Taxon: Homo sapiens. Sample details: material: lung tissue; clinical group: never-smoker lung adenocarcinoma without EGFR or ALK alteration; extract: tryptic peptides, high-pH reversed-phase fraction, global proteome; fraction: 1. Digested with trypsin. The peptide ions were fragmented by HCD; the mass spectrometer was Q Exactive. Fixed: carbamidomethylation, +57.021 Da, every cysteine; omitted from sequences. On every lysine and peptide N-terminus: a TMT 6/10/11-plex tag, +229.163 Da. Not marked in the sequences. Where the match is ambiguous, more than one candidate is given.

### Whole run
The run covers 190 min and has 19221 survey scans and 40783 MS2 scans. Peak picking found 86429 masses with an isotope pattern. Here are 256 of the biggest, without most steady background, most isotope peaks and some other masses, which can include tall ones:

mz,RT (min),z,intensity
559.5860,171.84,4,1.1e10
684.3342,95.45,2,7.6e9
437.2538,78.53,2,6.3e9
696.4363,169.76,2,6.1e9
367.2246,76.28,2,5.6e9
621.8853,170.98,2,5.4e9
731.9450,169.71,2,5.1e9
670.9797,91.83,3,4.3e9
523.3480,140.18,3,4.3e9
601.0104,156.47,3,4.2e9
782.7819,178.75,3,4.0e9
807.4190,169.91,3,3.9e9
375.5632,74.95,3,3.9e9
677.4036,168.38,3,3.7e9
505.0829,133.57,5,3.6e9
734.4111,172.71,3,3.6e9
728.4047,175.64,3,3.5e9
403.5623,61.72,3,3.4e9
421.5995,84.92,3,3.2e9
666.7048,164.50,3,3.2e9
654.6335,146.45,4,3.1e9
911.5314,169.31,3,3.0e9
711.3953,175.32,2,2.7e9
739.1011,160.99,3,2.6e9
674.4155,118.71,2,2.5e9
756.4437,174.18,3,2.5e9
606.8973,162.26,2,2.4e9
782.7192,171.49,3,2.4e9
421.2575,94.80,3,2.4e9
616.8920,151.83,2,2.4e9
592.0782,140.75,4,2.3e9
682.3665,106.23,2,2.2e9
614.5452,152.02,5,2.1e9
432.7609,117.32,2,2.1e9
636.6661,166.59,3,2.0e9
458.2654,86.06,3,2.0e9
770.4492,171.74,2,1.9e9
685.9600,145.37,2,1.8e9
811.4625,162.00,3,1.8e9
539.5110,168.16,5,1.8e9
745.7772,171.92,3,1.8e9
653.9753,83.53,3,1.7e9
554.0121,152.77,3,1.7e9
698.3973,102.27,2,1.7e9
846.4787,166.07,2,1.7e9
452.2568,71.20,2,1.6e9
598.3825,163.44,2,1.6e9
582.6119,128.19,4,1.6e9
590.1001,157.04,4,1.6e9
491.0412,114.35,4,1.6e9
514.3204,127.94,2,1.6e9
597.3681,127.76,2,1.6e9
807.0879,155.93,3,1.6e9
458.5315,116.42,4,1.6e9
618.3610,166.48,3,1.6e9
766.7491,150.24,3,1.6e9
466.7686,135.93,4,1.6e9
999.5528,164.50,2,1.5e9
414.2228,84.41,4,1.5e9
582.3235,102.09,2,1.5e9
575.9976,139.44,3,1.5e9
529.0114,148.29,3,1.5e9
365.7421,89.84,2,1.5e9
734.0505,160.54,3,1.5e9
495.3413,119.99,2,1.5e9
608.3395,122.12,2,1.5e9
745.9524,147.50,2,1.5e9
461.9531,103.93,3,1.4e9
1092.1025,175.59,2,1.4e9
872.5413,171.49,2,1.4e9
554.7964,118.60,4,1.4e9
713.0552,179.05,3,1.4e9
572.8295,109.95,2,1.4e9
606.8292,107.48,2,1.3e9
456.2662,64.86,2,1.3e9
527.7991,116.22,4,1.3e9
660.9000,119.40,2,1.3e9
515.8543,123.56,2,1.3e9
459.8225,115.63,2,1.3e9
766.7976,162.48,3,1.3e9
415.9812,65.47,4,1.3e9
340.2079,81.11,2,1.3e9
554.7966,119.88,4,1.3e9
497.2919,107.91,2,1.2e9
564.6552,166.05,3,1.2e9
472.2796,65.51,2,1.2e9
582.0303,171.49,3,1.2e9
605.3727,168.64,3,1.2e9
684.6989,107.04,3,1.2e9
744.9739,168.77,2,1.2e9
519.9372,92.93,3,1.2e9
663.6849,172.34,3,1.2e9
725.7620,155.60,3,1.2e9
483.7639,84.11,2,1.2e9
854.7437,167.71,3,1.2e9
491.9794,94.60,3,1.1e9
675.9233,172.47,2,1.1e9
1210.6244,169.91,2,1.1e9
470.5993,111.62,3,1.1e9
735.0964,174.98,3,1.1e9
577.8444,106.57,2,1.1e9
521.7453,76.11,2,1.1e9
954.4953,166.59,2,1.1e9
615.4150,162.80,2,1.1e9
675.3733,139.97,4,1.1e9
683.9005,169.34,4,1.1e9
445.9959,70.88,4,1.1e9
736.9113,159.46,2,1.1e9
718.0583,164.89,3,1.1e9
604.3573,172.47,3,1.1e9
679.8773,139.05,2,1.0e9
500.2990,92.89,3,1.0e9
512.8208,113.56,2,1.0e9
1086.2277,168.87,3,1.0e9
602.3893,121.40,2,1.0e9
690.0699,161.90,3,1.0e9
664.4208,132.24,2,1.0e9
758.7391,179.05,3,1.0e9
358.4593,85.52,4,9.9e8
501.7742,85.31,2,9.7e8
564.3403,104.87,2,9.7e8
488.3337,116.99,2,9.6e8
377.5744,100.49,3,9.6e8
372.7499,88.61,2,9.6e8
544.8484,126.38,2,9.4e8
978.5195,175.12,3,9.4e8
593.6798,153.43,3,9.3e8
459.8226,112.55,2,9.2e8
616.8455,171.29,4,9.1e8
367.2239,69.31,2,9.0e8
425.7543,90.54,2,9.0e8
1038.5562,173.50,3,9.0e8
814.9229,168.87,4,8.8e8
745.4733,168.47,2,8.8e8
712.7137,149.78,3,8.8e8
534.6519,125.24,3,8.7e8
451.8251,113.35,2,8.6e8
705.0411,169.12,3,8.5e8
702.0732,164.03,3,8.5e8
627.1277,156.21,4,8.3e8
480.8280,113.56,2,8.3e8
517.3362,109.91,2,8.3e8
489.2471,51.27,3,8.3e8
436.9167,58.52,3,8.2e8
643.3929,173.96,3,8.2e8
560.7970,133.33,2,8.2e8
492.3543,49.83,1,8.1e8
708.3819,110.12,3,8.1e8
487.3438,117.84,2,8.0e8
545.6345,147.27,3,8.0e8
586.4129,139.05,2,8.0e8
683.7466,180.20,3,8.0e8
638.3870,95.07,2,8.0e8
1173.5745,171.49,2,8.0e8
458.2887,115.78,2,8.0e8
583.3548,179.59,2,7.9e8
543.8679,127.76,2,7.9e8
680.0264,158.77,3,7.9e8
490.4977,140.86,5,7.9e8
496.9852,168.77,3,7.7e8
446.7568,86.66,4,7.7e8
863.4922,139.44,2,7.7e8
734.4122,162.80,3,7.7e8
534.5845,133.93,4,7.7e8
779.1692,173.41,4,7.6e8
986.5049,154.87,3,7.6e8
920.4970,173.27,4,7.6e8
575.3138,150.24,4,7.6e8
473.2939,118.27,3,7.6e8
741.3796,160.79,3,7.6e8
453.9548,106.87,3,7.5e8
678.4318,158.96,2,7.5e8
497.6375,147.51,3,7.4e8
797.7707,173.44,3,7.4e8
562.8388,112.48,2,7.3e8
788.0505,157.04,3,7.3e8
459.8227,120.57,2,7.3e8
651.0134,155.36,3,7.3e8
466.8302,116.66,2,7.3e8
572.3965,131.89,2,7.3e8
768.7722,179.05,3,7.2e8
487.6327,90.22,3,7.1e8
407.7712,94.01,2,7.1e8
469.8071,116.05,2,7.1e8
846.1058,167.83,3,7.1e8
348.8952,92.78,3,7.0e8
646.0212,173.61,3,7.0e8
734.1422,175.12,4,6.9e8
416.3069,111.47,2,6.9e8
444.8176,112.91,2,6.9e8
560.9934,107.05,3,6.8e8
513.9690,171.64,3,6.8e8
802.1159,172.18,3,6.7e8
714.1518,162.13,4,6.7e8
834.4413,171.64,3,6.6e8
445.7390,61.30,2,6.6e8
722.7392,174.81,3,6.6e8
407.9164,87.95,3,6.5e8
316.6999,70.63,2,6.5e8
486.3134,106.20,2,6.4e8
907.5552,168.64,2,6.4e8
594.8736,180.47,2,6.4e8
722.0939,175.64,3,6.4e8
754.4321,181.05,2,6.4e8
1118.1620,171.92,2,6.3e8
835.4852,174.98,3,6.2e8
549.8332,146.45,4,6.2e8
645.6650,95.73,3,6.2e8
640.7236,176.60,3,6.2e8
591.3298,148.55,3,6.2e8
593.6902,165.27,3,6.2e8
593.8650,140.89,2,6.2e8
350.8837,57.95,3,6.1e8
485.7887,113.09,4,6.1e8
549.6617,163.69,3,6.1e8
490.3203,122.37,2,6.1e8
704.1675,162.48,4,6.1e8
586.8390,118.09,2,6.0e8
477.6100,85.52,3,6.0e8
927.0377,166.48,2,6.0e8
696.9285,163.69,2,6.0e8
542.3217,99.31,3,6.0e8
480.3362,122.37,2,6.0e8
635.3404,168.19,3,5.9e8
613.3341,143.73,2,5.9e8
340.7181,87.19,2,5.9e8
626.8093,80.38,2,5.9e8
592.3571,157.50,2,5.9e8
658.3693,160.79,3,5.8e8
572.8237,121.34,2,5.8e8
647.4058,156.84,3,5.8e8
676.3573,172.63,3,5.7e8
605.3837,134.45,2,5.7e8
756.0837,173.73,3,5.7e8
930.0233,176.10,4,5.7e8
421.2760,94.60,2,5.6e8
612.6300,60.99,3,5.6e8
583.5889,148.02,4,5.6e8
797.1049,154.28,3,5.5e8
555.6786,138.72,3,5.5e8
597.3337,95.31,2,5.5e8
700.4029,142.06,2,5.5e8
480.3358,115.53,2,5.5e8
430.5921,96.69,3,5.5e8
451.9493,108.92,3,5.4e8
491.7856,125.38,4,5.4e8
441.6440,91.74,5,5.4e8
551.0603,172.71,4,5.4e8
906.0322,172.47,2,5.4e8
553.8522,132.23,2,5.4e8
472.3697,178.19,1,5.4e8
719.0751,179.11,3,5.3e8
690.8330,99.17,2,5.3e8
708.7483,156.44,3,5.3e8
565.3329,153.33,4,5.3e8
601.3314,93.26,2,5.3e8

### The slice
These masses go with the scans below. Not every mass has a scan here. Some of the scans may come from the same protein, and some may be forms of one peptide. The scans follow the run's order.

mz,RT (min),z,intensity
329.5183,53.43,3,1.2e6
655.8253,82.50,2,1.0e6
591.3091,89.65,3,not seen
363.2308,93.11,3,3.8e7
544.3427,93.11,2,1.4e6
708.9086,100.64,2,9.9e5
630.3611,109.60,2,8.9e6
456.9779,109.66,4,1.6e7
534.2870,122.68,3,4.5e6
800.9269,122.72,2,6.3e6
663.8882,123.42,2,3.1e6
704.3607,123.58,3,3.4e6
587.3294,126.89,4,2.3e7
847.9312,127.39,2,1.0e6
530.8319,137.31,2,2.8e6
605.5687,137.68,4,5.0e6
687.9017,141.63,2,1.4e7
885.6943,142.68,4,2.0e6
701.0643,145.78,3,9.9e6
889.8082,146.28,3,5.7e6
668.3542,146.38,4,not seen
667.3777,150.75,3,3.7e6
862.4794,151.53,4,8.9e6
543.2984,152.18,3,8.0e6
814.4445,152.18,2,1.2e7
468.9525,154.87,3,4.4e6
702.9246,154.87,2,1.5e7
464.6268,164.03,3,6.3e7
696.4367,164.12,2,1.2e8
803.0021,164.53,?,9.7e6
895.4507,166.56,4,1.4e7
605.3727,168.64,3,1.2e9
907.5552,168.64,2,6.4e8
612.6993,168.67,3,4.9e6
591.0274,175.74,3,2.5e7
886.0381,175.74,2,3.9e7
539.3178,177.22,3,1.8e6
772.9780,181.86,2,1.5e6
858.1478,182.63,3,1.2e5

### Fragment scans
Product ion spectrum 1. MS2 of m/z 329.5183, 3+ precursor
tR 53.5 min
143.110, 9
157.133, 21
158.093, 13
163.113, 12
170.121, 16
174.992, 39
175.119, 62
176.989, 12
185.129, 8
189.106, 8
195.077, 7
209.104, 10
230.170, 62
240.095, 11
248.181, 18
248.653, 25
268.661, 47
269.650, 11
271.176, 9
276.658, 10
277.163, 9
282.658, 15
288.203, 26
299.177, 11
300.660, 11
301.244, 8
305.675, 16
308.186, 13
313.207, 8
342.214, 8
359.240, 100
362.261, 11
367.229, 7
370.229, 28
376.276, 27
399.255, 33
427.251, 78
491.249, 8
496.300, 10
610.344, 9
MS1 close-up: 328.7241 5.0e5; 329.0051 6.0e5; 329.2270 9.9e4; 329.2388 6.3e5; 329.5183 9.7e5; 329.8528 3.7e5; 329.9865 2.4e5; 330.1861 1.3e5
Assignment: M(+15.99)GGHAIR [near certain]
Fragment assignments: 175.119 [y1], 288.203 [y2], 359.240 [y3], 496.300 [y4], 248.653 [y4(2+)], 277.163 [y5(2+)], 610.344 [y6], 305.675 [y6(2+)], 491.249 [b3], 158.093 [y1-NH3], 271.176 [y2-NH3], 342.214 [y3-NH3], 370.229 [b2-CH4SO], 427.251 [b3-CH4SO], 308.186 [prec-CH4SO(3+)], 230.170 [whole tag]

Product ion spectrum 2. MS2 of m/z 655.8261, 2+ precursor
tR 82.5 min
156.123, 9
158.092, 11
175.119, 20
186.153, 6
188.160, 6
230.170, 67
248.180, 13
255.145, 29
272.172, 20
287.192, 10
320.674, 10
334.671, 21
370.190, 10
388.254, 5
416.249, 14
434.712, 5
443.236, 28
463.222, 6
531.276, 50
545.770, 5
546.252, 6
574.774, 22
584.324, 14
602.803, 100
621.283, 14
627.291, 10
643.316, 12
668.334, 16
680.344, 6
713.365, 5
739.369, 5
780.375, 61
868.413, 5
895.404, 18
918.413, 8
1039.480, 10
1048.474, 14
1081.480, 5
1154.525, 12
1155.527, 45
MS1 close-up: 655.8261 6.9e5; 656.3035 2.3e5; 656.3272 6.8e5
Assignment: WDHAEGNPR [near certain]
Fragment assignments: 175.119 [y1], 272.172 [y2], 443.236 [y4], 643.316 [y6], 780.375 [y7], 895.404 [y8], 416.249 [b1], 531.276 [b2], 668.334 [b3], 739.369 [b4], 370.190 [b4(2+)], 868.413 [b5], 434.712 [b5(2+)], 463.222 [b6(2+)], 1039.480 [b7], 158.092 [y1-NH3], 255.145 [y2-NH3], 388.254 [a1], 230.170 [whole tag]

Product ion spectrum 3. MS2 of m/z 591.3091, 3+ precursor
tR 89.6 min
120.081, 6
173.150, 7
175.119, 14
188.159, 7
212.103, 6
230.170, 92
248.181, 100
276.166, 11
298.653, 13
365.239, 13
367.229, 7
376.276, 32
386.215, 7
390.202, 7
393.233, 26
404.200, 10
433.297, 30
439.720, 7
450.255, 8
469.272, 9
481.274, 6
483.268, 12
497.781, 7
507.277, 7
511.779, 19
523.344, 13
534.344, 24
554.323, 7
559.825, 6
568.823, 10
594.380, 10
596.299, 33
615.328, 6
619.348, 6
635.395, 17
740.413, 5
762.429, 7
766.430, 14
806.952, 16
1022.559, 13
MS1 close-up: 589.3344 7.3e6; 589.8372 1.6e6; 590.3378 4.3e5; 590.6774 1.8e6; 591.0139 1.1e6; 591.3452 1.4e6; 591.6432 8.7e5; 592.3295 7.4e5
Assignment: HNDPNAQGDAFK [near certain]
Fragment assignments: 376.276 [y1], 523.344 [y2], 594.380 [y3], 766.430 [y5], 483.268 [y7(2+)], 367.229 [b1], 481.274 [b2], 596.299 [b3], 298.653 [b3(2+)], 404.200 [b5(2+)], 439.720 [b6(2+)], 120.081 [imm. F], 230.170 [whole tag]

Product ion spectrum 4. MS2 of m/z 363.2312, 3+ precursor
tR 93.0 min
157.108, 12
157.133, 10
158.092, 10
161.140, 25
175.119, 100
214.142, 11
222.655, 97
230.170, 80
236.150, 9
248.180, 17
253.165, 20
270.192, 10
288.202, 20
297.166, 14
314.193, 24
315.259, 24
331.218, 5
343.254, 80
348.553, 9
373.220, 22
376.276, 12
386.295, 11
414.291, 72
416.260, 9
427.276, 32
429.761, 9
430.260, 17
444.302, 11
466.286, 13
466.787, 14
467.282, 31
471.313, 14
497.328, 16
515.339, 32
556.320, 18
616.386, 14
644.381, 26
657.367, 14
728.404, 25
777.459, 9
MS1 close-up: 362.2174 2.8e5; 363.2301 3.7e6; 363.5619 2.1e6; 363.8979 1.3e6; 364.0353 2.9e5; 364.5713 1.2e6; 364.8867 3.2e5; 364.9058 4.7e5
Assignment: LATELRR [near certain]
Fragment assignments: 175.119 [y1], 331.218 [y2], 444.302 [y3], 222.655 [y3(2+)], 373.220 [y6(2+)], 343.254 [b1], 414.291 [b2], 515.339 [b3], 644.381 [b4], 157.108 [y1-H2O], 158.092 [y1-NH3], 314.193 [y2-NH3], 427.276 [y3-NH3], 214.142 [y3-NH3(2+)], 556.320 [y4-NH3], 657.367 [y5-NH3], 728.404 [y6-NH3], 497.328 [b3-H2O], 315.259 [a1], 386.295 [a2], 616.386 [a4], 270.192 [internal-LR], 230.170 [whole tag]

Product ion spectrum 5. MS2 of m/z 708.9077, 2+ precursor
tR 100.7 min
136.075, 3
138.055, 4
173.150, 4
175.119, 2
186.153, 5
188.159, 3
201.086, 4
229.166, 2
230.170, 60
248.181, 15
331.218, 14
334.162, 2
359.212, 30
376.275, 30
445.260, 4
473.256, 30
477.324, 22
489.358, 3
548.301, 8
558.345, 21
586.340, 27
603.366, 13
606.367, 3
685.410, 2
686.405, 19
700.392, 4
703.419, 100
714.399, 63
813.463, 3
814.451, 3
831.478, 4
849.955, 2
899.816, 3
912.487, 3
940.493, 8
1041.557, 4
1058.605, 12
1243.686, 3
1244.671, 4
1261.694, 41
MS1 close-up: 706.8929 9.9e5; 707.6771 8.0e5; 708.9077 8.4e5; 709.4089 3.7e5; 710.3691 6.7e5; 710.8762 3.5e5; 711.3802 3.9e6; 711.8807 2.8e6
Assignment: ENLQPETK [near certain]
Fragment assignments: 376.275 [y1], 477.324 [y2], 606.367 [y3], 703.419 [y4], 831.478 [y5], 1058.605 [y7], 359.212 [b1], 473.256 [b2], 586.340 [b3], 714.399 [b4], 940.493 [b6], 685.410 [y4-H2O], 813.463 [y5-H2O], 814.451 [y5-NH3], 331.218 [a1], 445.260 [a2], 558.345 [a3], 686.405 [a4], 700.392 [prec-NH3(2+)], 230.170 [whole tag]

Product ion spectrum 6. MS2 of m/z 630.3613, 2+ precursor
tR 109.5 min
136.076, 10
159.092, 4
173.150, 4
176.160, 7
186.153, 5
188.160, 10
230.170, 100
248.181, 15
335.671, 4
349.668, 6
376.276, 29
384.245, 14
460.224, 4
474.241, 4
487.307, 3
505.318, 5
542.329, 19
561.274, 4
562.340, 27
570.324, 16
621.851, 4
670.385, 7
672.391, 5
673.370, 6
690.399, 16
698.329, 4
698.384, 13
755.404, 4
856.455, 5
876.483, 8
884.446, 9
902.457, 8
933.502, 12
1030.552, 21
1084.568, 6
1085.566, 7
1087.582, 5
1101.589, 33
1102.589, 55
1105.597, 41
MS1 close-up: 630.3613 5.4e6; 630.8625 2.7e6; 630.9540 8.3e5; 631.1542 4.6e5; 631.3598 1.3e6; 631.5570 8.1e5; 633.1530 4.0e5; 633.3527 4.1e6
Assignment: PGWQGEK [near certain]
Fragment assignments: 376.276 [y1], 505.318 [y2], 562.340 [y3], 690.399 [y4], 876.483 [y5], 933.502 [y6], 384.245 [b2], 570.324 [b3], 698.384 [b4], 755.404 [b5], 884.446 [b6], 487.307 [y2-H2O], 672.391 [y4-H2O], 673.370 [y4-NH3], 542.329 [a3], 670.385 [a4], 856.455 [a6], 621.851 [prec-NH3(2+)], 159.092 [imm. W], 230.170 [whole tag]

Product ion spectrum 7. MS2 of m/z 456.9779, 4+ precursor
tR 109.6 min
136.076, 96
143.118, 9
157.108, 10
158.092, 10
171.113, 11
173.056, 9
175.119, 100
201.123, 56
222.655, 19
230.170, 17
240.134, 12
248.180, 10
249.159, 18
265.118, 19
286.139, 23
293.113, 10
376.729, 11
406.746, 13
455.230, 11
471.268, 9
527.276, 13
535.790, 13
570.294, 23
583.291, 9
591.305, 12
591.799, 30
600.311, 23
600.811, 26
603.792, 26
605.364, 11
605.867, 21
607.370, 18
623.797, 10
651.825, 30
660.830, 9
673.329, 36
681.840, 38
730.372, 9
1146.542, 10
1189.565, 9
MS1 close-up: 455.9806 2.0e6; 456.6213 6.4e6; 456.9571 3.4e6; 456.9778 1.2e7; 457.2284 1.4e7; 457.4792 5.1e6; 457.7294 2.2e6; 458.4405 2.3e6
Assignment: no reliable match

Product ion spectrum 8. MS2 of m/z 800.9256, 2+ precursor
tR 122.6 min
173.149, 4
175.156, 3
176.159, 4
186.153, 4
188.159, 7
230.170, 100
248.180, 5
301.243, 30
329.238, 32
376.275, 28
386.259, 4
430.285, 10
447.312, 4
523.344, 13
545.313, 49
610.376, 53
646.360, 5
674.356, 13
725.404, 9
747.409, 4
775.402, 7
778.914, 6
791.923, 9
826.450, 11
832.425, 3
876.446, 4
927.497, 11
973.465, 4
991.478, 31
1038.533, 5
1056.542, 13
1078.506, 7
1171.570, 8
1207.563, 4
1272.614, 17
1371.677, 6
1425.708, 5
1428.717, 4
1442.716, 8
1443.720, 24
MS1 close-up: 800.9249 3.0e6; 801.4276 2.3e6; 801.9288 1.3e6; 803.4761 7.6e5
Assignment: VTDETTDSFK [near certain]
Fragment assignments: 376.275 [y1], 523.344 [y2], 610.376 [y3], 725.404 [y4], 826.450 [y5], 927.497 [y6], 1056.542 [y7], 1171.570 [y8], 1272.614 [y9], 329.238 [b1], 430.285 [b2], 545.313 [b3], 674.356 [b4], 775.402 [b5], 876.446 [b6], 991.478 [b7], 1078.506 [b8], 1038.533 [y7-H2O], 973.465 [b7-H2O], 1207.563 [b9-H2O], 301.243 [a1], 646.360 [a4], 747.409 [a5], 791.923 [prec-H2O(2+)], 230.170 [whole tag]

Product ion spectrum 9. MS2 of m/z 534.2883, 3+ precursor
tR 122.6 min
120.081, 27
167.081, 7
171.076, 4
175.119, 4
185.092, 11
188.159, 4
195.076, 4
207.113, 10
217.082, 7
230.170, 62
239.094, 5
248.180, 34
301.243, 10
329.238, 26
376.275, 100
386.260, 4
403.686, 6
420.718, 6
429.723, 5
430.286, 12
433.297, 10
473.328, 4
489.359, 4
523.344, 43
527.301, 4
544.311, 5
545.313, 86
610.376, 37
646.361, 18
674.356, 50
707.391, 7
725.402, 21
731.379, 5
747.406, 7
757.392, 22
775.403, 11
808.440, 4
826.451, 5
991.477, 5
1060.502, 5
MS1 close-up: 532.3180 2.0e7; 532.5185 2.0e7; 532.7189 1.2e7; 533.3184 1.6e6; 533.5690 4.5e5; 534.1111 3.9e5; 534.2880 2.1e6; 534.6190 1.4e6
The same neutral mass as scan 8, in a different charge state and at about the same time. The peaks in common include that scan's b4, b5, b7, y1, y2, y3, y4 and y5.
Assignment: VTDETTDSFK [near certain]
Fragment assignments: 376.275 [y1], 523.344 [y2], 610.376 [y3], 725.402 [y4], 826.451 [y5], 329.238 [b1], 430.286 [b2], 545.313 [b3], 674.356 [b4], 775.403 [b5], 991.477 [b7], 707.391 [y4-H2O], 808.440 [y5-H2O], 527.301 [b3-H2O], 757.392 [b5-H2O], 1060.502 [b8-H2O], 301.243 [a1], 646.361 [a4], 747.406 [a5], 217.082 [internal-TD], 120.081 [imm. F], 230.170 [whole tag]

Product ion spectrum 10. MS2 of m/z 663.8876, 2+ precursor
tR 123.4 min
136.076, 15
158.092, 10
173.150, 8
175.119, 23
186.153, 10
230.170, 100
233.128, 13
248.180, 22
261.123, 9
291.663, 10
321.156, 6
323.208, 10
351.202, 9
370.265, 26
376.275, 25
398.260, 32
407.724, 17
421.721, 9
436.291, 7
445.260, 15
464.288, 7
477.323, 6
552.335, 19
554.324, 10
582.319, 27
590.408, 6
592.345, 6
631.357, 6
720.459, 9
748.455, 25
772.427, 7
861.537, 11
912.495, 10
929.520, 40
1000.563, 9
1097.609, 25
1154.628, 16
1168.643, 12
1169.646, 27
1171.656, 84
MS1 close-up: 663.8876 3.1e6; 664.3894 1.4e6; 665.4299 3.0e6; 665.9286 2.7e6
Assignment: PAPGPVLQYR [near certain]
Fragment assignments: 175.119 [y1], 929.520 [y8], 1000.563 [y9], 398.260 [b2], 552.335 [b4], 748.455 [b6], 861.537 [b7], 158.092 [y1-NH3], 321.156 [y2-NH3], 912.495 [y8-NH3], 370.265 [a2], 720.459 [a6], 351.202 [internal-PGPV], 464.288 [internal-PGPVL], 592.345 [internal-PGPVLQ], 136.076 [imm. Y], 230.170 [whole tag]

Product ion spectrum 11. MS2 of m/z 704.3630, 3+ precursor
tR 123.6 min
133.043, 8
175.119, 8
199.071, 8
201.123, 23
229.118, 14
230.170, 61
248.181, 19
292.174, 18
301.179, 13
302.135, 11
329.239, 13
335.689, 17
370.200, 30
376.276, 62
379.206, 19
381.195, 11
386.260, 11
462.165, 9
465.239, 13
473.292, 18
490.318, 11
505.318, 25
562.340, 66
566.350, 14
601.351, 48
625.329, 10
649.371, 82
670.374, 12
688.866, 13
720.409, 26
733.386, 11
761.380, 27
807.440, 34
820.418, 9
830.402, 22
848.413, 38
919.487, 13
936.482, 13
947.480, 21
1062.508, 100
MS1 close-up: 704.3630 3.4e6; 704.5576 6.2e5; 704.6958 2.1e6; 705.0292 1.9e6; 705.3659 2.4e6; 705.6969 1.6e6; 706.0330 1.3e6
Assignment: VGSQCSVDLESASGEK [near certain]
Fragment assignments: 376.276 [y1], 505.318 [y2], 562.340 [y3], 649.371 [y4], 720.409 [y5], 807.440 [y6], 936.482 [y7], 329.239 [b1], 386.260 [b2], 473.292 [b3], 601.351 [b4], 761.380 [b5], 848.413 [b6], 947.480 [b7], 1062.508 [b8], 830.402 [b6-H2O], 733.386 [a5], 820.418 [a6], 919.487 [a7], 201.123 [internal-DL-CO], 229.118 [internal-DL], 302.135 [internal-SVD], 462.165 [internal-CSVD], 133.043 [imm. C(cam)], 230.170 [whole tag]

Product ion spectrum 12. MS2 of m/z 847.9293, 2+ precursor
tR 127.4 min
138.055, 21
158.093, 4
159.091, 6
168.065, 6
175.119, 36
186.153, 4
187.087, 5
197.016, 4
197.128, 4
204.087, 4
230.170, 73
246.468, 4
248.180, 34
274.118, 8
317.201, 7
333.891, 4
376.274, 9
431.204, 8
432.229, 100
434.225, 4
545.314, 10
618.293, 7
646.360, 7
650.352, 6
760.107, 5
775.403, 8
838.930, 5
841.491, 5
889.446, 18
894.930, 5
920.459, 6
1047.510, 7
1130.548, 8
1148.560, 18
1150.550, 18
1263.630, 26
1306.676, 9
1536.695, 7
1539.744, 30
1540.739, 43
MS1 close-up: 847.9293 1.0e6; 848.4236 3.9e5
Assignment: SDITENSATVSWR [near certain]
Fragment assignments: 175.119 [y1], 920.459 [y8], 1150.550 [y10], 1263.630 [y11], 317.201 [b1], 432.229 [b2], 545.314 [b3], 646.360 [b4], 775.403 [b5], 889.446 [b6], 1047.510 [b8], 1148.560 [b9], 158.093 [y1-NH3], 431.204 [y3-NH3], 1130.548 [b9-H2O], 838.930 [prec-H2O(2+)], 274.118 [internal-SW], 159.091 [imm. W], 230.170 [whole tag]

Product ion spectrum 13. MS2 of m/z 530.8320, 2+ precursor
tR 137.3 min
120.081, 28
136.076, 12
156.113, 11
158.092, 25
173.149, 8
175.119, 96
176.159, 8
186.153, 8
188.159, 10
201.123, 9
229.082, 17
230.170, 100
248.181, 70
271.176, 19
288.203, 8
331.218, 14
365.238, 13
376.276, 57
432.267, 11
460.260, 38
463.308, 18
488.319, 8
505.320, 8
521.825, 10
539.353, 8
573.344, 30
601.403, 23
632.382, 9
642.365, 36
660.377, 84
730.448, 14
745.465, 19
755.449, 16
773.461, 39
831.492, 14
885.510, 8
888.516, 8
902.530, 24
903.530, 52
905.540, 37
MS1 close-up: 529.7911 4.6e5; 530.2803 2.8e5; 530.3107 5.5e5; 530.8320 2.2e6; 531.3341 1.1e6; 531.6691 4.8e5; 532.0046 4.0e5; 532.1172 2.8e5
Assignment: TELSLLR [near certain]
Fragment assignments: 175.119 [y1], 288.203 [y2], 488.319 [y4], 601.403 [y5], 730.448 [y6], 331.218 [b1], 460.260 [b2], 573.344 [b3], 660.377 [b4], 773.461 [b5], 158.092 [y1-NH3], 271.176 [y2-NH3], 642.365 [b4-H2O], 755.449 [b5-H2O], 432.267 [a2], 632.382 [a4], 745.465 [a5], 521.825 [prec-H2O(2+)], 201.123 [internal-LS], 230.170 [whole tag]

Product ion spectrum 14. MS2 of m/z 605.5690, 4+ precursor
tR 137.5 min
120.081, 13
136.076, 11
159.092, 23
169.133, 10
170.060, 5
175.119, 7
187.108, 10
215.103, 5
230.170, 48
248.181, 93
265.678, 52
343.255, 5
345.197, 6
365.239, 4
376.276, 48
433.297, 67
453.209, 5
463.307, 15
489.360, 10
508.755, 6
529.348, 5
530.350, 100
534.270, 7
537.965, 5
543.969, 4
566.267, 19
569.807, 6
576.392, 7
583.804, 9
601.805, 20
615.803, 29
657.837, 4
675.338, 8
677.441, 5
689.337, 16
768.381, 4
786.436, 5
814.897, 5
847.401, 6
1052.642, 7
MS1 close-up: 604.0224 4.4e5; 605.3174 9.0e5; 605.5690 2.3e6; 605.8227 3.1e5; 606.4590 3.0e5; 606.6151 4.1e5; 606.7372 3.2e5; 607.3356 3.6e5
Assignment: DVTHSTM(+15.99)NVFWEPVPGK isolated at M+1 [very likely]
Fragment assignments: 376.276 [y1], 433.297 [y2], 530.350 [y3], 265.678 [y3(2+)], 345.197 [b1], 566.267 [b8(2+)], 615.803 [b9(2+)], 689.337 [b10(2+)], 120.081 [imm. F], 159.092 [imm. W], 230.170 [whole tag]

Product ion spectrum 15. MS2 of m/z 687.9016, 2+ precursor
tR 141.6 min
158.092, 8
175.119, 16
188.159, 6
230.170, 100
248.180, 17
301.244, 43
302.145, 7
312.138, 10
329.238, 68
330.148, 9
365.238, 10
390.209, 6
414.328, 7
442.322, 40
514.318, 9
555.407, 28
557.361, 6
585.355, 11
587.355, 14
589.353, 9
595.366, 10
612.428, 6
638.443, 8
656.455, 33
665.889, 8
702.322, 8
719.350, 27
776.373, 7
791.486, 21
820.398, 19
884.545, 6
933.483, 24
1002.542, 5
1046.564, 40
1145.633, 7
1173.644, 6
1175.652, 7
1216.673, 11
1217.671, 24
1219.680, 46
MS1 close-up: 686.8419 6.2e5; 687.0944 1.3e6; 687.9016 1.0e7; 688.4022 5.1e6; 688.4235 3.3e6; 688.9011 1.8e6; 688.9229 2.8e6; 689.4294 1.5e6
Assignment: VILTPMTAGSR [near certain]
Fragment assignments: 175.119 [y1], 390.209 [y4], 719.350 [y7], 820.398 [y8], 933.483 [y9], 1046.564 [y10], 329.238 [b1], 442.322 [b2], 555.407 [b3], 656.455 [b4], 884.545 [b6], 158.092 [y1-NH3], 302.145 [y3-NH3], 702.322 [y7-NH3], 638.443 [b4-H2O], 301.244 [a1], 414.328 [a2], 312.138 [internal-TPM-H2O], 330.148 [internal-TPM], 230.170 [whole tag]

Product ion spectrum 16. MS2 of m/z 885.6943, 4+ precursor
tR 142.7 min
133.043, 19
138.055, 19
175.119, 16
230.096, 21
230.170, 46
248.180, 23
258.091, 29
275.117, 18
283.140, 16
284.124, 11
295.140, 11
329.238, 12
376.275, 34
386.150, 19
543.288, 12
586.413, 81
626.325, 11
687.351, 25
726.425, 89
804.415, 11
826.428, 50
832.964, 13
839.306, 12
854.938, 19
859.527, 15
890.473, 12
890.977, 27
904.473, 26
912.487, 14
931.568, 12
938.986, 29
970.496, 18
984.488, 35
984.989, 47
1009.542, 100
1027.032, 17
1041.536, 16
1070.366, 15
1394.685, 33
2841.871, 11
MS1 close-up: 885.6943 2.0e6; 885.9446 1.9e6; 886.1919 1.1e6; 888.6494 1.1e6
Assignment: VNEDTM(+15.99)ELIRGPDGVCIPCQPGEPGQLVGR isolated at M+1 [toss-up]
Fragment assignments: 175.119 [y1], 726.425 [y7], 912.487 [y9], 1009.542 [y10], 1394.685 [y13], 329.238 [b1], 687.351 [b4], 283.140 [internal-QPG], 284.124 [internal-PGE], 386.150 [internal-PCQ], 133.043 [imm. C(cam)], 230.170 [whole tag]

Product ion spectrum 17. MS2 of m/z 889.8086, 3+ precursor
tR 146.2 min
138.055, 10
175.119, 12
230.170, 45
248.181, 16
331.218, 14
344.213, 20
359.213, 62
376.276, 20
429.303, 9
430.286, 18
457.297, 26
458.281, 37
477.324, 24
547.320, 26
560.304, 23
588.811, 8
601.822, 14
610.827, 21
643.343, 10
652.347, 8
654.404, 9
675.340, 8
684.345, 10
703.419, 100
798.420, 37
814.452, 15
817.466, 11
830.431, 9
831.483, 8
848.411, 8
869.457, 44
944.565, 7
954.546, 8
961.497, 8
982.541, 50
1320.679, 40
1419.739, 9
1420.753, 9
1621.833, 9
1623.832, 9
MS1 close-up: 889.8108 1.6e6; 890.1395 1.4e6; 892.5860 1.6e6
Relative to scan 5, this peptide measures about 1250.60 Da heavier. Recurring here: that scan's y1, y2, y4 and y5.
Assignment: NLPEDAIHTM(+15.99)IENLQPETK [near certain]
Fragment assignments: 376.276 [y1], 477.324 [y2], 703.419 [y4], 831.483 [y5], 944.565 [y6], 344.213 [b1], 457.297 [b2], 798.420 [b5], 869.457 [b6], 982.541 [b7], 560.304 [b8(2+)], 610.827 [b9(2+)], 684.345 [b10(2+)], 814.452 [y5-NH3], 601.822 [b9-H2O(2+)], 675.340 [b10-H2O(2+)], 429.303 [a2], 954.546 [a7], 230.170 [whole tag]

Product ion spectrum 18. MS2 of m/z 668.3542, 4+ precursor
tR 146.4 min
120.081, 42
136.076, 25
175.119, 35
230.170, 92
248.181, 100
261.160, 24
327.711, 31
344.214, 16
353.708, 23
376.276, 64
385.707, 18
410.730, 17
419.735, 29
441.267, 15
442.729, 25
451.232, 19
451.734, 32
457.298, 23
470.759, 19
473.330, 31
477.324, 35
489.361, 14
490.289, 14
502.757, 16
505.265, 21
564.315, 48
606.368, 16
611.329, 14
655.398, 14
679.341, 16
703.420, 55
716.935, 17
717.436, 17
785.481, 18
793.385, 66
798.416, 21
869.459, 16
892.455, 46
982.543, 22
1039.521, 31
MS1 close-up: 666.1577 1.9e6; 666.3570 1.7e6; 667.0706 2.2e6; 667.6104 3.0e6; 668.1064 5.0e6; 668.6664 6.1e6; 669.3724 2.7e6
Assignment: NLPEDAIHTM(+15.99)IEN(+0.98)LQPETK isolated at M+2 [likely]; or NLPEDAIHTM(+15.99)IENLQ(+0.98)PETK isolated at M+2 [long shot]
Fragment assignments (top candidate): 376.276 [y1], 477.324 [y2], 606.368 [y3], 703.420 [y4], 344.214 [b1], 457.298 [b2], 798.416 [b5], 869.459 [b6], 982.543 [b7], 230.170 [whole tag]

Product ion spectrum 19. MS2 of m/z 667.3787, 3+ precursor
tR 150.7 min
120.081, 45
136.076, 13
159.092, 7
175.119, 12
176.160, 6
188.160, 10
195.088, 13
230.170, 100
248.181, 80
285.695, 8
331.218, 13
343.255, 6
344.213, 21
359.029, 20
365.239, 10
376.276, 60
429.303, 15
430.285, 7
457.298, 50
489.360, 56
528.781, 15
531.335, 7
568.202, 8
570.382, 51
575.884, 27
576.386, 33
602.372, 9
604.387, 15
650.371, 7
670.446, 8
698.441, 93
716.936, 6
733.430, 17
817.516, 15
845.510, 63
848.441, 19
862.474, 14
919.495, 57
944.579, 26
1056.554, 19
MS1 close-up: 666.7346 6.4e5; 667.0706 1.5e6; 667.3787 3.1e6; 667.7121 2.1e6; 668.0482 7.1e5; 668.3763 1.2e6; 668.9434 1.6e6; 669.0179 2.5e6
Assignment: NIIQFVHGEEDLK [near certain]
Fragment assignments: 376.276 [y1], 489.360 [y2], 604.387 [y3], 733.430 [y4], 862.474 [y5], 919.495 [y6], 1056.554 [y7], 528.781 [y7(2+)], 344.213 [b1], 457.298 [b2], 570.382 [b3], 698.441 [b4], 845.510 [b5], 944.579 [b6], 429.303 [a2], 670.446 [a4], 817.516 [a5], 195.088 [internal-HG], 120.081 [imm. F], 230.170 [whole tag]

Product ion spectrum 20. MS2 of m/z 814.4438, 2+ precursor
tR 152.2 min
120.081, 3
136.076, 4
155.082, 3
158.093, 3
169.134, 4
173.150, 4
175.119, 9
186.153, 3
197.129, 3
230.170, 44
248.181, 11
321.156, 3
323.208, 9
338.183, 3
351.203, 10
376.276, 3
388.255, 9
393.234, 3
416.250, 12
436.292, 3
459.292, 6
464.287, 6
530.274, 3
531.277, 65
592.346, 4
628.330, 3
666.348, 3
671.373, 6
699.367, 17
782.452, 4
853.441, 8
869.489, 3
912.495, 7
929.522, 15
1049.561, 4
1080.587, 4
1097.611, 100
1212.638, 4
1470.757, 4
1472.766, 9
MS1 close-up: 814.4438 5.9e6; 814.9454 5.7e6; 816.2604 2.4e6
Relative to scan 10, this peptide measures about 301.11 Da heavier. Shared peaks include that scan's y1 and y8. Shifted by that mass: that scan's b2 to 699.367 (b4 here), b4 to 853.441 (b6 here), b6 to 1049.561 (b8 here).
Assignment: WDPAPGPVLQYR [near certain]
Fragment assignments: 175.119 [y1], 338.183 [y2], 929.522 [y8], 1097.611 [y10], 1212.638 [y11], 416.250 [b1], 531.277 [b2], 628.330 [b3], 699.367 [b4], 853.441 [b6], 1049.561 [b8], 158.093 [y1-NH3], 321.156 [y2-NH3], 912.495 [y8-NH3], 1080.587 [y10-NH3], 388.255 [a1], 671.373 [a4], 155.082 [internal-PG], 169.134 [internal-PV-CO], 197.129 [internal-PV], 351.203 [internal-PGPV], 464.287 [internal-PGPVL], 592.346 [internal-PGPVLQ], 136.076 [imm. Y], 230.170 [whole tag]

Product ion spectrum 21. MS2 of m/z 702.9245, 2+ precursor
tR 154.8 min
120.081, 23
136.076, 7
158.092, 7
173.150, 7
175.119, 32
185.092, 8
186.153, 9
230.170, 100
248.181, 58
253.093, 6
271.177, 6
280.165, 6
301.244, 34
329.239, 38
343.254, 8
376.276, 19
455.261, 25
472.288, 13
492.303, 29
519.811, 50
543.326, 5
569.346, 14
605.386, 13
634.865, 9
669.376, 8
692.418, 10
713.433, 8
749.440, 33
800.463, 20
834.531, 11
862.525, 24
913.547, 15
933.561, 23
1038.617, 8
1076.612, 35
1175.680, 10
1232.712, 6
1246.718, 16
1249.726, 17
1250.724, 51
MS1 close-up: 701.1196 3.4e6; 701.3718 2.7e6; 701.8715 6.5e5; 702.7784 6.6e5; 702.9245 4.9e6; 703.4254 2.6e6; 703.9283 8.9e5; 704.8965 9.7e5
Assignment: VYLSGLAPSIR [near certain]
Fragment assignments: 175.119 [y1], 472.288 [y4], 543.326 [y5], 713.433 [y7], 800.463 [y8], 913.547 [y9], 1076.612 [y10], 329.239 [b1], 492.303 [b2], 605.386 [b3], 692.418 [b4], 749.440 [b5], 862.525 [b6], 933.561 [b7], 158.092 [y1-NH3], 271.177 [y2-NH3], 455.261 [y4-NH3], 301.244 [a1], 834.531 [a6], 185.092 [internal-PS], 136.076 [imm. Y], 230.170 [whole tag]

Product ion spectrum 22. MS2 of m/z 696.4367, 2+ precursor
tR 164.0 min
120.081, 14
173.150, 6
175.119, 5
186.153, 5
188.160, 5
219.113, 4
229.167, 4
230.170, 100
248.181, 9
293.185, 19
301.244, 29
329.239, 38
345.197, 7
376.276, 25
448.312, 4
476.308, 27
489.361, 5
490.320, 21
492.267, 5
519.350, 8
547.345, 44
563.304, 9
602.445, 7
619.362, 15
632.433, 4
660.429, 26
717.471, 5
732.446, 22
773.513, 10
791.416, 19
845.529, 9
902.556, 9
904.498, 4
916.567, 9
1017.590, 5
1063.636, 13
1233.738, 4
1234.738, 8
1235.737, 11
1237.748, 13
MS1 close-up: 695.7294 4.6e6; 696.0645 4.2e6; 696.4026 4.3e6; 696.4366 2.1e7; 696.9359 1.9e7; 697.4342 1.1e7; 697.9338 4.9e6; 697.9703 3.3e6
Assignment: VFAILENK [near certain]
Fragment assignments: 376.276 [y1], 490.320 [y2], 619.362 [y3], 732.446 [y4], 845.529 [y5], 916.567 [y6], 1063.636 [y7], 329.239 [b1], 476.308 [b2], 547.345 [b3], 660.429 [b4], 773.513 [b5], 902.556 [b6], 301.244 [a1], 448.312 [a2], 519.350 [a3], 632.433 [a4], 219.113 [internal-FA], 120.081 [imm. F], 230.170 [whole tag]
Likely co-fragmented peptide: DFAIDIIK [z=2] - 489.361 [y2], 492.267 [b2], 563.304 [b3], 602.445 [y3], 717.471 [y4], 791.416 [b5], 904.498 [b6], 1017.590 [b7]

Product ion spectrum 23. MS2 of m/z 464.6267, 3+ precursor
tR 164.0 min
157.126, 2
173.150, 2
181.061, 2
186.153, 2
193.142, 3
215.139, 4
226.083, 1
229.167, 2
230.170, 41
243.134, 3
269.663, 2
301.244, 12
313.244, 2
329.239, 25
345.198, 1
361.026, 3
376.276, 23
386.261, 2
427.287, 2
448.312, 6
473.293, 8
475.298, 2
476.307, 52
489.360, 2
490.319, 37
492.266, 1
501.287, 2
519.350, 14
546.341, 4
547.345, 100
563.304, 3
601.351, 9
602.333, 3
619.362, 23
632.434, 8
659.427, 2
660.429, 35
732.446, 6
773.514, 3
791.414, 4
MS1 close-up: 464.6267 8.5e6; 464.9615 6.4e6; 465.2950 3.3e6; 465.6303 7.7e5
The same neutral mass as scan 22, at another charge and at about the same time. Recurring here: scan 22's b2, b3, b4, b5, y1, y2, y3 and y4.
Assignment: VFAILENK [near certain]
Fragment assignments: 376.276 [y1], 490.319 [y2], 619.362 [y3], 732.446 [y4], 329.239 [b1], 476.307 [b2], 547.345 [b3], 660.429 [b4], 773.514 [b5], 473.293 [y2-NH3], 601.351 [y3-H2O], 602.333 [y3-NH3], 301.244 [a1], 448.312 [a2], 519.350 [a3], 632.434 [a4], 215.139 [internal-LE-CO], 243.134 [internal-LE], 230.170 [whole tag]

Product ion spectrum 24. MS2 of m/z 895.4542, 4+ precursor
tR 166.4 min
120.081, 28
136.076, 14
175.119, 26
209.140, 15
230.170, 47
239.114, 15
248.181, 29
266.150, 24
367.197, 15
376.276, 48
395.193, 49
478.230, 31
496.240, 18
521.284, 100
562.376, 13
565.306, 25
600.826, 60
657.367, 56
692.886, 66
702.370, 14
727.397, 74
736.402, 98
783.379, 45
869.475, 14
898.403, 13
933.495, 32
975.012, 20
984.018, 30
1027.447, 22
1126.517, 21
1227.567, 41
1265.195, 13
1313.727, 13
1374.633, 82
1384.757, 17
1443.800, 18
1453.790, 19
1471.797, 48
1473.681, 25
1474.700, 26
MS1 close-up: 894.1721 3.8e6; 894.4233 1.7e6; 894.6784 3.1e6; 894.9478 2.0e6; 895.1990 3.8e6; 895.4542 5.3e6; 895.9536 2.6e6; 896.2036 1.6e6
Assignment: DAVRSELEAIASPPAETHVFTVEDFDAFQR isolated at M+2 [near certain]
Fragment assignments: 175.119 [y1], 521.284 [y4], 783.379 [y6], 898.403 [y7], 1027.447 [y8], 1126.517 [y9], 1227.567 [y10], 1374.633 [y11], 565.306 [b8(2+)], 600.826 [b9(2+)], 1313.727 [b10], 657.367 [b10(2+)], 1384.757 [b11], 692.886 [b11(2+)], 1471.797 [b12], 736.402 [b12(2+)], 933.495 [b16(2+)], 984.018 [b17(2+)], 869.475 [b6-H2O], 1453.790 [b12-H2O], 727.397 [b12-H2O(2+)], 975.012 [b17-H2O(2+)], 1443.800 [a12], 239.114 [internal-TH], 266.150 [internal-PPA], 395.193 [internal-PPAE], 496.240 [internal-PPAET], 120.081 [imm. F], 230.170 [whole tag]

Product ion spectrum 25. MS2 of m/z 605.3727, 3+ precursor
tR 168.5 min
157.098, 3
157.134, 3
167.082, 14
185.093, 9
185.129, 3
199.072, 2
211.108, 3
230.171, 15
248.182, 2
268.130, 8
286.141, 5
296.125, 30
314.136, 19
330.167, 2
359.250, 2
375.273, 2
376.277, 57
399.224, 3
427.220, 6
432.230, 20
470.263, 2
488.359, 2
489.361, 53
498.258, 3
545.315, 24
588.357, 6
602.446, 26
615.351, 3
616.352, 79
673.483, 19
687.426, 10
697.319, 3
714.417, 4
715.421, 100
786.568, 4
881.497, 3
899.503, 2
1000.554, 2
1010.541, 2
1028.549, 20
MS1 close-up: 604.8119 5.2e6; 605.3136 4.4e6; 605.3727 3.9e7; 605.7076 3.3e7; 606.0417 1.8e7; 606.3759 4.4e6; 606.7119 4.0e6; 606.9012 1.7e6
Assignment: SDLAVPSELALLK [near certain]
Fragment assignments: 376.277 [y1], 489.361 [y2], 602.446 [y3], 673.483 [y4], 786.568 [y5], 432.230 [b2], 545.315 [b3], 616.352 [b4], 715.421 [b5], 899.503 [b7], 1028.549 [b8], 359.250 [y1-NH3], 881.497 [b7-H2O], 1010.541 [b8-H2O], 588.357 [a4], 687.426 [a5], 1000.554 [a8], 157.098 [internal-PS-CO], 157.134 [internal-LA-CO], 167.082 [internal-PS-H2O], 185.093 [internal-PS], 185.129 [internal-LA], 296.125 [internal-PSE-H2O], 314.136 [internal-PSE], 330.167 [internal-SEL], 399.224 [internal-DLAV], 427.220 [internal-PSEL], 498.258 [internal-PSELA], 230.171 [whole tag]

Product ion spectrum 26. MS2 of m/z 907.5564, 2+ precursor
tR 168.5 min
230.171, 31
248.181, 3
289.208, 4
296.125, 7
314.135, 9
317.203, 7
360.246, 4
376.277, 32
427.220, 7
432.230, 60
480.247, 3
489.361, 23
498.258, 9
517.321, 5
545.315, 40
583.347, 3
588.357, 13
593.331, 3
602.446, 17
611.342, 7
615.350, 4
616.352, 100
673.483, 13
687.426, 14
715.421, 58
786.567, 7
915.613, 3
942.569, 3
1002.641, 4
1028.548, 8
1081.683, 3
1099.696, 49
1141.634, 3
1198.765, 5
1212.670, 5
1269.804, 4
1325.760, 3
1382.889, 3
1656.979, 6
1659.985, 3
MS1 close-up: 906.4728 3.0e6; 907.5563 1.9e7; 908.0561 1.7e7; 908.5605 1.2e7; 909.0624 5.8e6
The same neutral mass as scan 25, in a different charge state and at about the same time. The peaks in common include scan 25's b4, b5, b8, y1, y2, y3, y4 and y5.
Assignment: SDLAVPSELALLK [near certain]
Fragment assignments: 376.277 [y1], 489.361 [y2], 602.446 [y3], 673.483 [y4], 786.567 [y5], 915.613 [y6], 1002.641 [y7], 1099.696 [y8], 1198.765 [y9], 1269.804 [y10], 1382.889 [y11], 317.203 [b1], 432.230 [b2], 545.315 [b3], 616.352 [b4], 715.421 [b5], 1028.548 [b8], 1141.634 [b9], 1212.670 [b10], 1325.760 [b11], 1081.683 [y8-H2O], 289.208 [a1], 517.321 [a3], 588.357 [a4], 687.426 [a5], 296.125 [internal-PSE-H2O], 314.135 [internal-PSE], 427.220 [internal-PSEL], 498.258 [internal-PSELA], 611.342 [internal-PSELAL], 230.171 [whole tag]

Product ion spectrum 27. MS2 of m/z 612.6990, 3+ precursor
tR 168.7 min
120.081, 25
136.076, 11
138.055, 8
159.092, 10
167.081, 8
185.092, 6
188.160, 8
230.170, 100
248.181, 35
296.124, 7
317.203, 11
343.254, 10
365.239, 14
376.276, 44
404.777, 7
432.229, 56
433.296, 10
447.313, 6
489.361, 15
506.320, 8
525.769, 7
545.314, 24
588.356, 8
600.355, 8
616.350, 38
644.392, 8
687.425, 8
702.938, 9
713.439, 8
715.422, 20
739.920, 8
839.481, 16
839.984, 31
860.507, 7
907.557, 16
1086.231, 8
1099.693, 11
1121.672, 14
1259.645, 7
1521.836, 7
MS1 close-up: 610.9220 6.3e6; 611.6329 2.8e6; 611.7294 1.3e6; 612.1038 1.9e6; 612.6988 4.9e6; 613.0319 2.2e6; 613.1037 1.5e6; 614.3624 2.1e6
Against scan 26, the neutral mass is about 21.98 Da heavier. Shared peaks include scan 26's b1, b2, b3, b4, b5, y1 and y2. Moved by the same mass: scan 26's y8 to 1121.672.
Assignment: SDLAVPSELALLK with a sodium ion in place of a proton (+21.982 Da) (unlocalised) [very likely]
Fragment assignments: 376.276 [y1], 489.361 [y2], 1121.672 [y8], 702.938 [y11(2+)], 317.203 [b1], 432.229 [b2], 545.314 [b3], 616.350 [b4], 715.422 [b5], 588.356 [a4], 687.425 [a5], 230.170 [whole tag]

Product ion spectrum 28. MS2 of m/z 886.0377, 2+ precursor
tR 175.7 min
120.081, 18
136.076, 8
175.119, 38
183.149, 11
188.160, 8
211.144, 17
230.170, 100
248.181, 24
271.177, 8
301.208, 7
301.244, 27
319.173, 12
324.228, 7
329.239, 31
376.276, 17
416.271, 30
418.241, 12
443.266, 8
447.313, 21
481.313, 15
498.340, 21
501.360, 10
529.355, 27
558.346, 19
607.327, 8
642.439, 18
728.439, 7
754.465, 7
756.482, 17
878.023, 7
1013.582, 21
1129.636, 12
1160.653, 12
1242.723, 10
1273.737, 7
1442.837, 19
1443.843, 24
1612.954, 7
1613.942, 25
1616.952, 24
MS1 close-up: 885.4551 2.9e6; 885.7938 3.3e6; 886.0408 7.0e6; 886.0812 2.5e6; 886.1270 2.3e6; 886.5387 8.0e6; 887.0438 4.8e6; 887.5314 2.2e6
Assignment: VSLLNEQFLPLIR [near certain]
Fragment assignments: 175.119 [y1], 498.340 [y4], 1129.636 [y9], 1242.723 [y10], 1442.837 [y12], 329.239 [b1], 416.271 [b2], 529.355 [b3], 642.439 [b4], 756.482 [b5], 1013.582 [b7], 1160.653 [b8], 1273.737 [b9], 271.177 [y2-NH3], 481.313 [y4-NH3], 301.244 [a1], 501.360 [a3], 183.149 [internal-LP-CO], 211.144 [internal-LP], 324.228 [internal-LPL], 120.081 [imm. F], 230.170 [whole tag], 1443.843 [y12 13C]

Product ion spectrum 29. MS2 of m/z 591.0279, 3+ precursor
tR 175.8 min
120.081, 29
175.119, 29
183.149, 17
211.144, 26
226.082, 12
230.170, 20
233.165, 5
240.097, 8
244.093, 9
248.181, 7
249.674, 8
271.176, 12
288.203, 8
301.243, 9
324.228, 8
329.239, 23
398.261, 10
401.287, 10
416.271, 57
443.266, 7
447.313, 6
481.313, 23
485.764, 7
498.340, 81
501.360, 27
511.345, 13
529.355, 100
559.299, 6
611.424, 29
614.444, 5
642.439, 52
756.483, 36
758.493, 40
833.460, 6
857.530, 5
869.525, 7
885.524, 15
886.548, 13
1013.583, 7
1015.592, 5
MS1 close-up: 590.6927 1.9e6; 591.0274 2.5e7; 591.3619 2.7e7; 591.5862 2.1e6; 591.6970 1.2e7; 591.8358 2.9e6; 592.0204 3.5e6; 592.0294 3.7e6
The same neutral mass as scan 28, in a different charge state and at about the same time. Recurring here: scan 28's b1, b2, b3, b4, b5, b7, y1 and y4.
Assignment: VSLLNEQFLPLIR [near certain]
Fragment assignments: 175.119 [y1], 288.203 [y2], 401.287 [y3], 498.340 [y4], 249.674 [y4(2+)], 611.424 [y5], 758.493 [y6], 886.548 [y7], 1015.592 [y8], 329.239 [b1], 416.271 [b2], 529.355 [b3], 642.439 [b4], 756.483 [b5], 885.524 [b6], 1013.583 [b7], 271.176 [y2-NH3], 481.313 [y4-NH3], 869.525 [y7-NH3], 398.261 [b2-H2O], 511.345 [b3-H2O], 301.243 [a1], 501.360 [a3], 614.444 [a4], 857.530 [a6], 183.149 [internal-LP-CO], 211.144 [internal-LP], 226.082 [internal-NE-H2O], 244.093 [internal-NE], 324.228 [internal-LPL], 120.081 [imm. F], 230.170 [whole tag]

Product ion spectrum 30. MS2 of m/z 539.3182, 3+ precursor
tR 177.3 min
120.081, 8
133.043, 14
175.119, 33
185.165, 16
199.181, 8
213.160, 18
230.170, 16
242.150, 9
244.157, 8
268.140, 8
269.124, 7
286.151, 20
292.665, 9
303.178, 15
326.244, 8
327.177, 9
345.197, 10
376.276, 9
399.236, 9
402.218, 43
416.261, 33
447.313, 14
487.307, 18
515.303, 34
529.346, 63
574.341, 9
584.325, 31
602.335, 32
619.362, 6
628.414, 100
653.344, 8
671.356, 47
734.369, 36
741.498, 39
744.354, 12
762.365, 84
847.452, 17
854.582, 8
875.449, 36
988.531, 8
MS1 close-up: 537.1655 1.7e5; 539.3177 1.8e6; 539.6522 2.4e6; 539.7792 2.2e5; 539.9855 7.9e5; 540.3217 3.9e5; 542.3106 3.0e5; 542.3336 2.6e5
Assignment: DGLSCLIVLLQR [near certain]
Fragment assignments: 175.119 [y1], 303.178 [y2], 416.261 [y3], 529.346 [y4], 628.414 [y5], 741.498 [y6], 854.582 [y7], 345.197 [b1], 402.218 [b2], 515.303 [b3], 602.335 [b4], 762.365 [b5], 875.449 [b6], 988.531 [b7], 286.151 [y2-NH3], 399.236 [y3-NH3], 584.325 [b4-H2O], 744.354 [b5-H2O], 487.307 [a3], 574.341 [a4], 734.369 [a5], 847.452 [a6], 185.165 [internal-IV-CO], 213.160 [internal-IV], 242.150 [internal-LQ], 326.244 [internal-LIV], 133.043 [imm. C(cam)], 230.170 [whole tag]

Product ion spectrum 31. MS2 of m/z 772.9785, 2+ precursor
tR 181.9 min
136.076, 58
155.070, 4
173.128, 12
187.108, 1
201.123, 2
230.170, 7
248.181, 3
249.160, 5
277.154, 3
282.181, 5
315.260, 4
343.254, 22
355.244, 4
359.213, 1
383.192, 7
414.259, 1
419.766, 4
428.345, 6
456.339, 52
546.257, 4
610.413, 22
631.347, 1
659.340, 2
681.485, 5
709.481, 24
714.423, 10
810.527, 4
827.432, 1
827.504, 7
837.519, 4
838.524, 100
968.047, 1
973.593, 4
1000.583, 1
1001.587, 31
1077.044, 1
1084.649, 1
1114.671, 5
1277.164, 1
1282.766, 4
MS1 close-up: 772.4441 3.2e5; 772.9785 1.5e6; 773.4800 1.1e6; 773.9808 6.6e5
Assignment: LIPGVEYLVSII [near certain]
Fragment assignments: 343.254 [b1], 456.339 [b2], 610.413 [b4], 709.481 [b5], 838.524 [b6], 1001.587 [b7], 1114.671 [b8], 1282.766 [b10-H2O], 315.260 [a1], 428.345 [a2], 681.485 [a5], 810.527 [a6], 973.593 [a7], 173.128 [internal-SI-CO], 187.108 [internal-VS], 201.123 [internal-SI], 249.160 [internal-YL-CO], 277.154 [internal-YL], 383.192 [internal-PGVE], 546.257 [internal-PGVEY], 659.340 [internal-PGVEYL], 136.076 [imm. Y], 230.170 [whole tag]

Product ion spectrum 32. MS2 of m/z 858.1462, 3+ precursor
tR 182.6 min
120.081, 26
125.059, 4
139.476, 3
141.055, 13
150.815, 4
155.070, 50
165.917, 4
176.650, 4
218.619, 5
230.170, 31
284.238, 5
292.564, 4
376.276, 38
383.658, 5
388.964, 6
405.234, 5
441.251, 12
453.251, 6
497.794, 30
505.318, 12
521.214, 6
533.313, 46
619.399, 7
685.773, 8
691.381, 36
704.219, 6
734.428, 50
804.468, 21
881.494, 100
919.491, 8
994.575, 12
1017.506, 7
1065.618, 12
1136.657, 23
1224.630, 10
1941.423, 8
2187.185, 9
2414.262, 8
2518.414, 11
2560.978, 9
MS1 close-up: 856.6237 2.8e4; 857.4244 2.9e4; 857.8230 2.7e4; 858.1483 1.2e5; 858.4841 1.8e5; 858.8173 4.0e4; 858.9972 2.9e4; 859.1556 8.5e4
Assignment: YILDFIAALVSAFDIGEEK [near certain]
Fragment assignments: 376.276 [y1], 505.318 [y2], 691.381 [y4], 804.468 [y5], 919.491 [y6], 1224.630 [y9], 619.399 [b3], 734.428 [b4], 881.494 [b5], 994.575 [b6], 1065.618 [b7], 1136.657 [b8], 120.081 [imm. F], 230.170 [whole tag]

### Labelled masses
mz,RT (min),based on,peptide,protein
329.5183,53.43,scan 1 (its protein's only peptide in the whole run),M(+15.99)GGHAIR,CTSB (rests on one peptide)
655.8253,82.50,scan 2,WDHAEGNPR,COL12A1
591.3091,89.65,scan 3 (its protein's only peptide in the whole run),HNDPNAQGDAFK,SNRNP70 (rests on one peptide)
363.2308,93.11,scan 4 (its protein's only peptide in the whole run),LATELRR,EPX (rests on one peptide)
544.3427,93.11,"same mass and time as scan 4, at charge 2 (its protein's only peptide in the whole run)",LATELRR,EPX (rests on one peptide)
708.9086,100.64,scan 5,ENLQPETK,COL12A1
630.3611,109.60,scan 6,PGWQGEK,PROS1
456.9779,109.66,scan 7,not assigned,-
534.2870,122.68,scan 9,VTDETTDSFK,COL12A1
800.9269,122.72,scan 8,VTDETTDSFK,COL12A1
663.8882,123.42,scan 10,PAPGPVLQYR,COL12A1
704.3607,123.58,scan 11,VGSQCSVDLESASGEK,TNC
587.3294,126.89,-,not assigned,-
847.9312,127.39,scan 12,SDITENSATVSWR,TNC
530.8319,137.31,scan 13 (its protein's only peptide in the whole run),TELSLLR,TAPT1 (rests on one peptide)
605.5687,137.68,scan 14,DVTHSTM(+15.99)NVFWEPVPGK isolated at M+1,COL12A1
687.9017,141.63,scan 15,VILTPMTAGSR,COL12A1
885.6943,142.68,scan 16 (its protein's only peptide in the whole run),VNEDTM(+15.99)ELIRGPDGVCIPCQPGEPGQLVGR isolated at M+1 (uncertain),"SLC27A4, if the peptide is right (rests on one peptide)"
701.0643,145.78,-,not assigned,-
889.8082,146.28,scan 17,NLPEDAIHTM(+15.99)IENLQPETK,COL12A1
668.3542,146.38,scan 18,NLPEDAIHTM(+15.99)IEN(+0.98)LQPETK isolated at M+2 (uncertain),COL12A1
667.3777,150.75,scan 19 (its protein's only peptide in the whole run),NIIQFVHGEEDLK,CD274 (rests on one peptide)
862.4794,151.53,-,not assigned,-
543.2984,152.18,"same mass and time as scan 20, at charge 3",WDPAPGPVLQYR,COL12A1
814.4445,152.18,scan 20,WDPAPGPVLQYR,COL12A1
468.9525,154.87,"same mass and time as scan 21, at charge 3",VYLSGLAPSIR,TNC
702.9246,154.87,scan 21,VYLSGLAPSIR,TNC
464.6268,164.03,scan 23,VFAILENK,TNC
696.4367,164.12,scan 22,VFAILENK,TNC
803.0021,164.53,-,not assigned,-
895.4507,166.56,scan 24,DAVRSELEAIASPPAETHVFTVEDFDAFQR isolated at M+2,COL12A1
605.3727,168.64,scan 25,SDLAVPSELALLK,LGALS3BP
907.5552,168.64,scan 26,SDLAVPSELALLK,LGALS3BP
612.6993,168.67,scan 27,SDLAVPSELALLK + a sodium ion in place of a proton (+21.982 Da) (site open),LGALS3BP
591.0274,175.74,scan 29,VSLLNEQFLPLIR,HEATR1
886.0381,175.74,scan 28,VSLLNEQFLPLIR,HEATR1
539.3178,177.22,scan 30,DGLSCLIVLLQR,HEATR1
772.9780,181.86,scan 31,LIPGVEYLVSII,TNC
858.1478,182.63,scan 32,YILDFIAALVSAFDIGEEK,COL12A1

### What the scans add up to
- Scans 2, 5, 8, 9, 10, 14, 15, 17, 18, 20, 24 and 32: 10 peptides of Collagen alpha-1(XII) chain (COL12A1, Q99715). These scans cover residues 158-176, 366-376, 578-607, 731-740, 952-970, 1576-1592, 1864-1872 and 1954-1965 of its 3063 residues.
- Scans 11, 12, 21, 22, 23 and 31: 5 peptides of Tenascin (TNC, P24821). These scans cover residues 60-75, 692-699, 1506-1516, 1719-1731 and 1769-1780 of its 2201 residues.
- Scans 28, 29 and 30: 2 peptides of HEAT repeat-containing protein 1 (HEATR1, Q9H583). These scans cover residues 299-310 and 418-430 of its 2144 residues.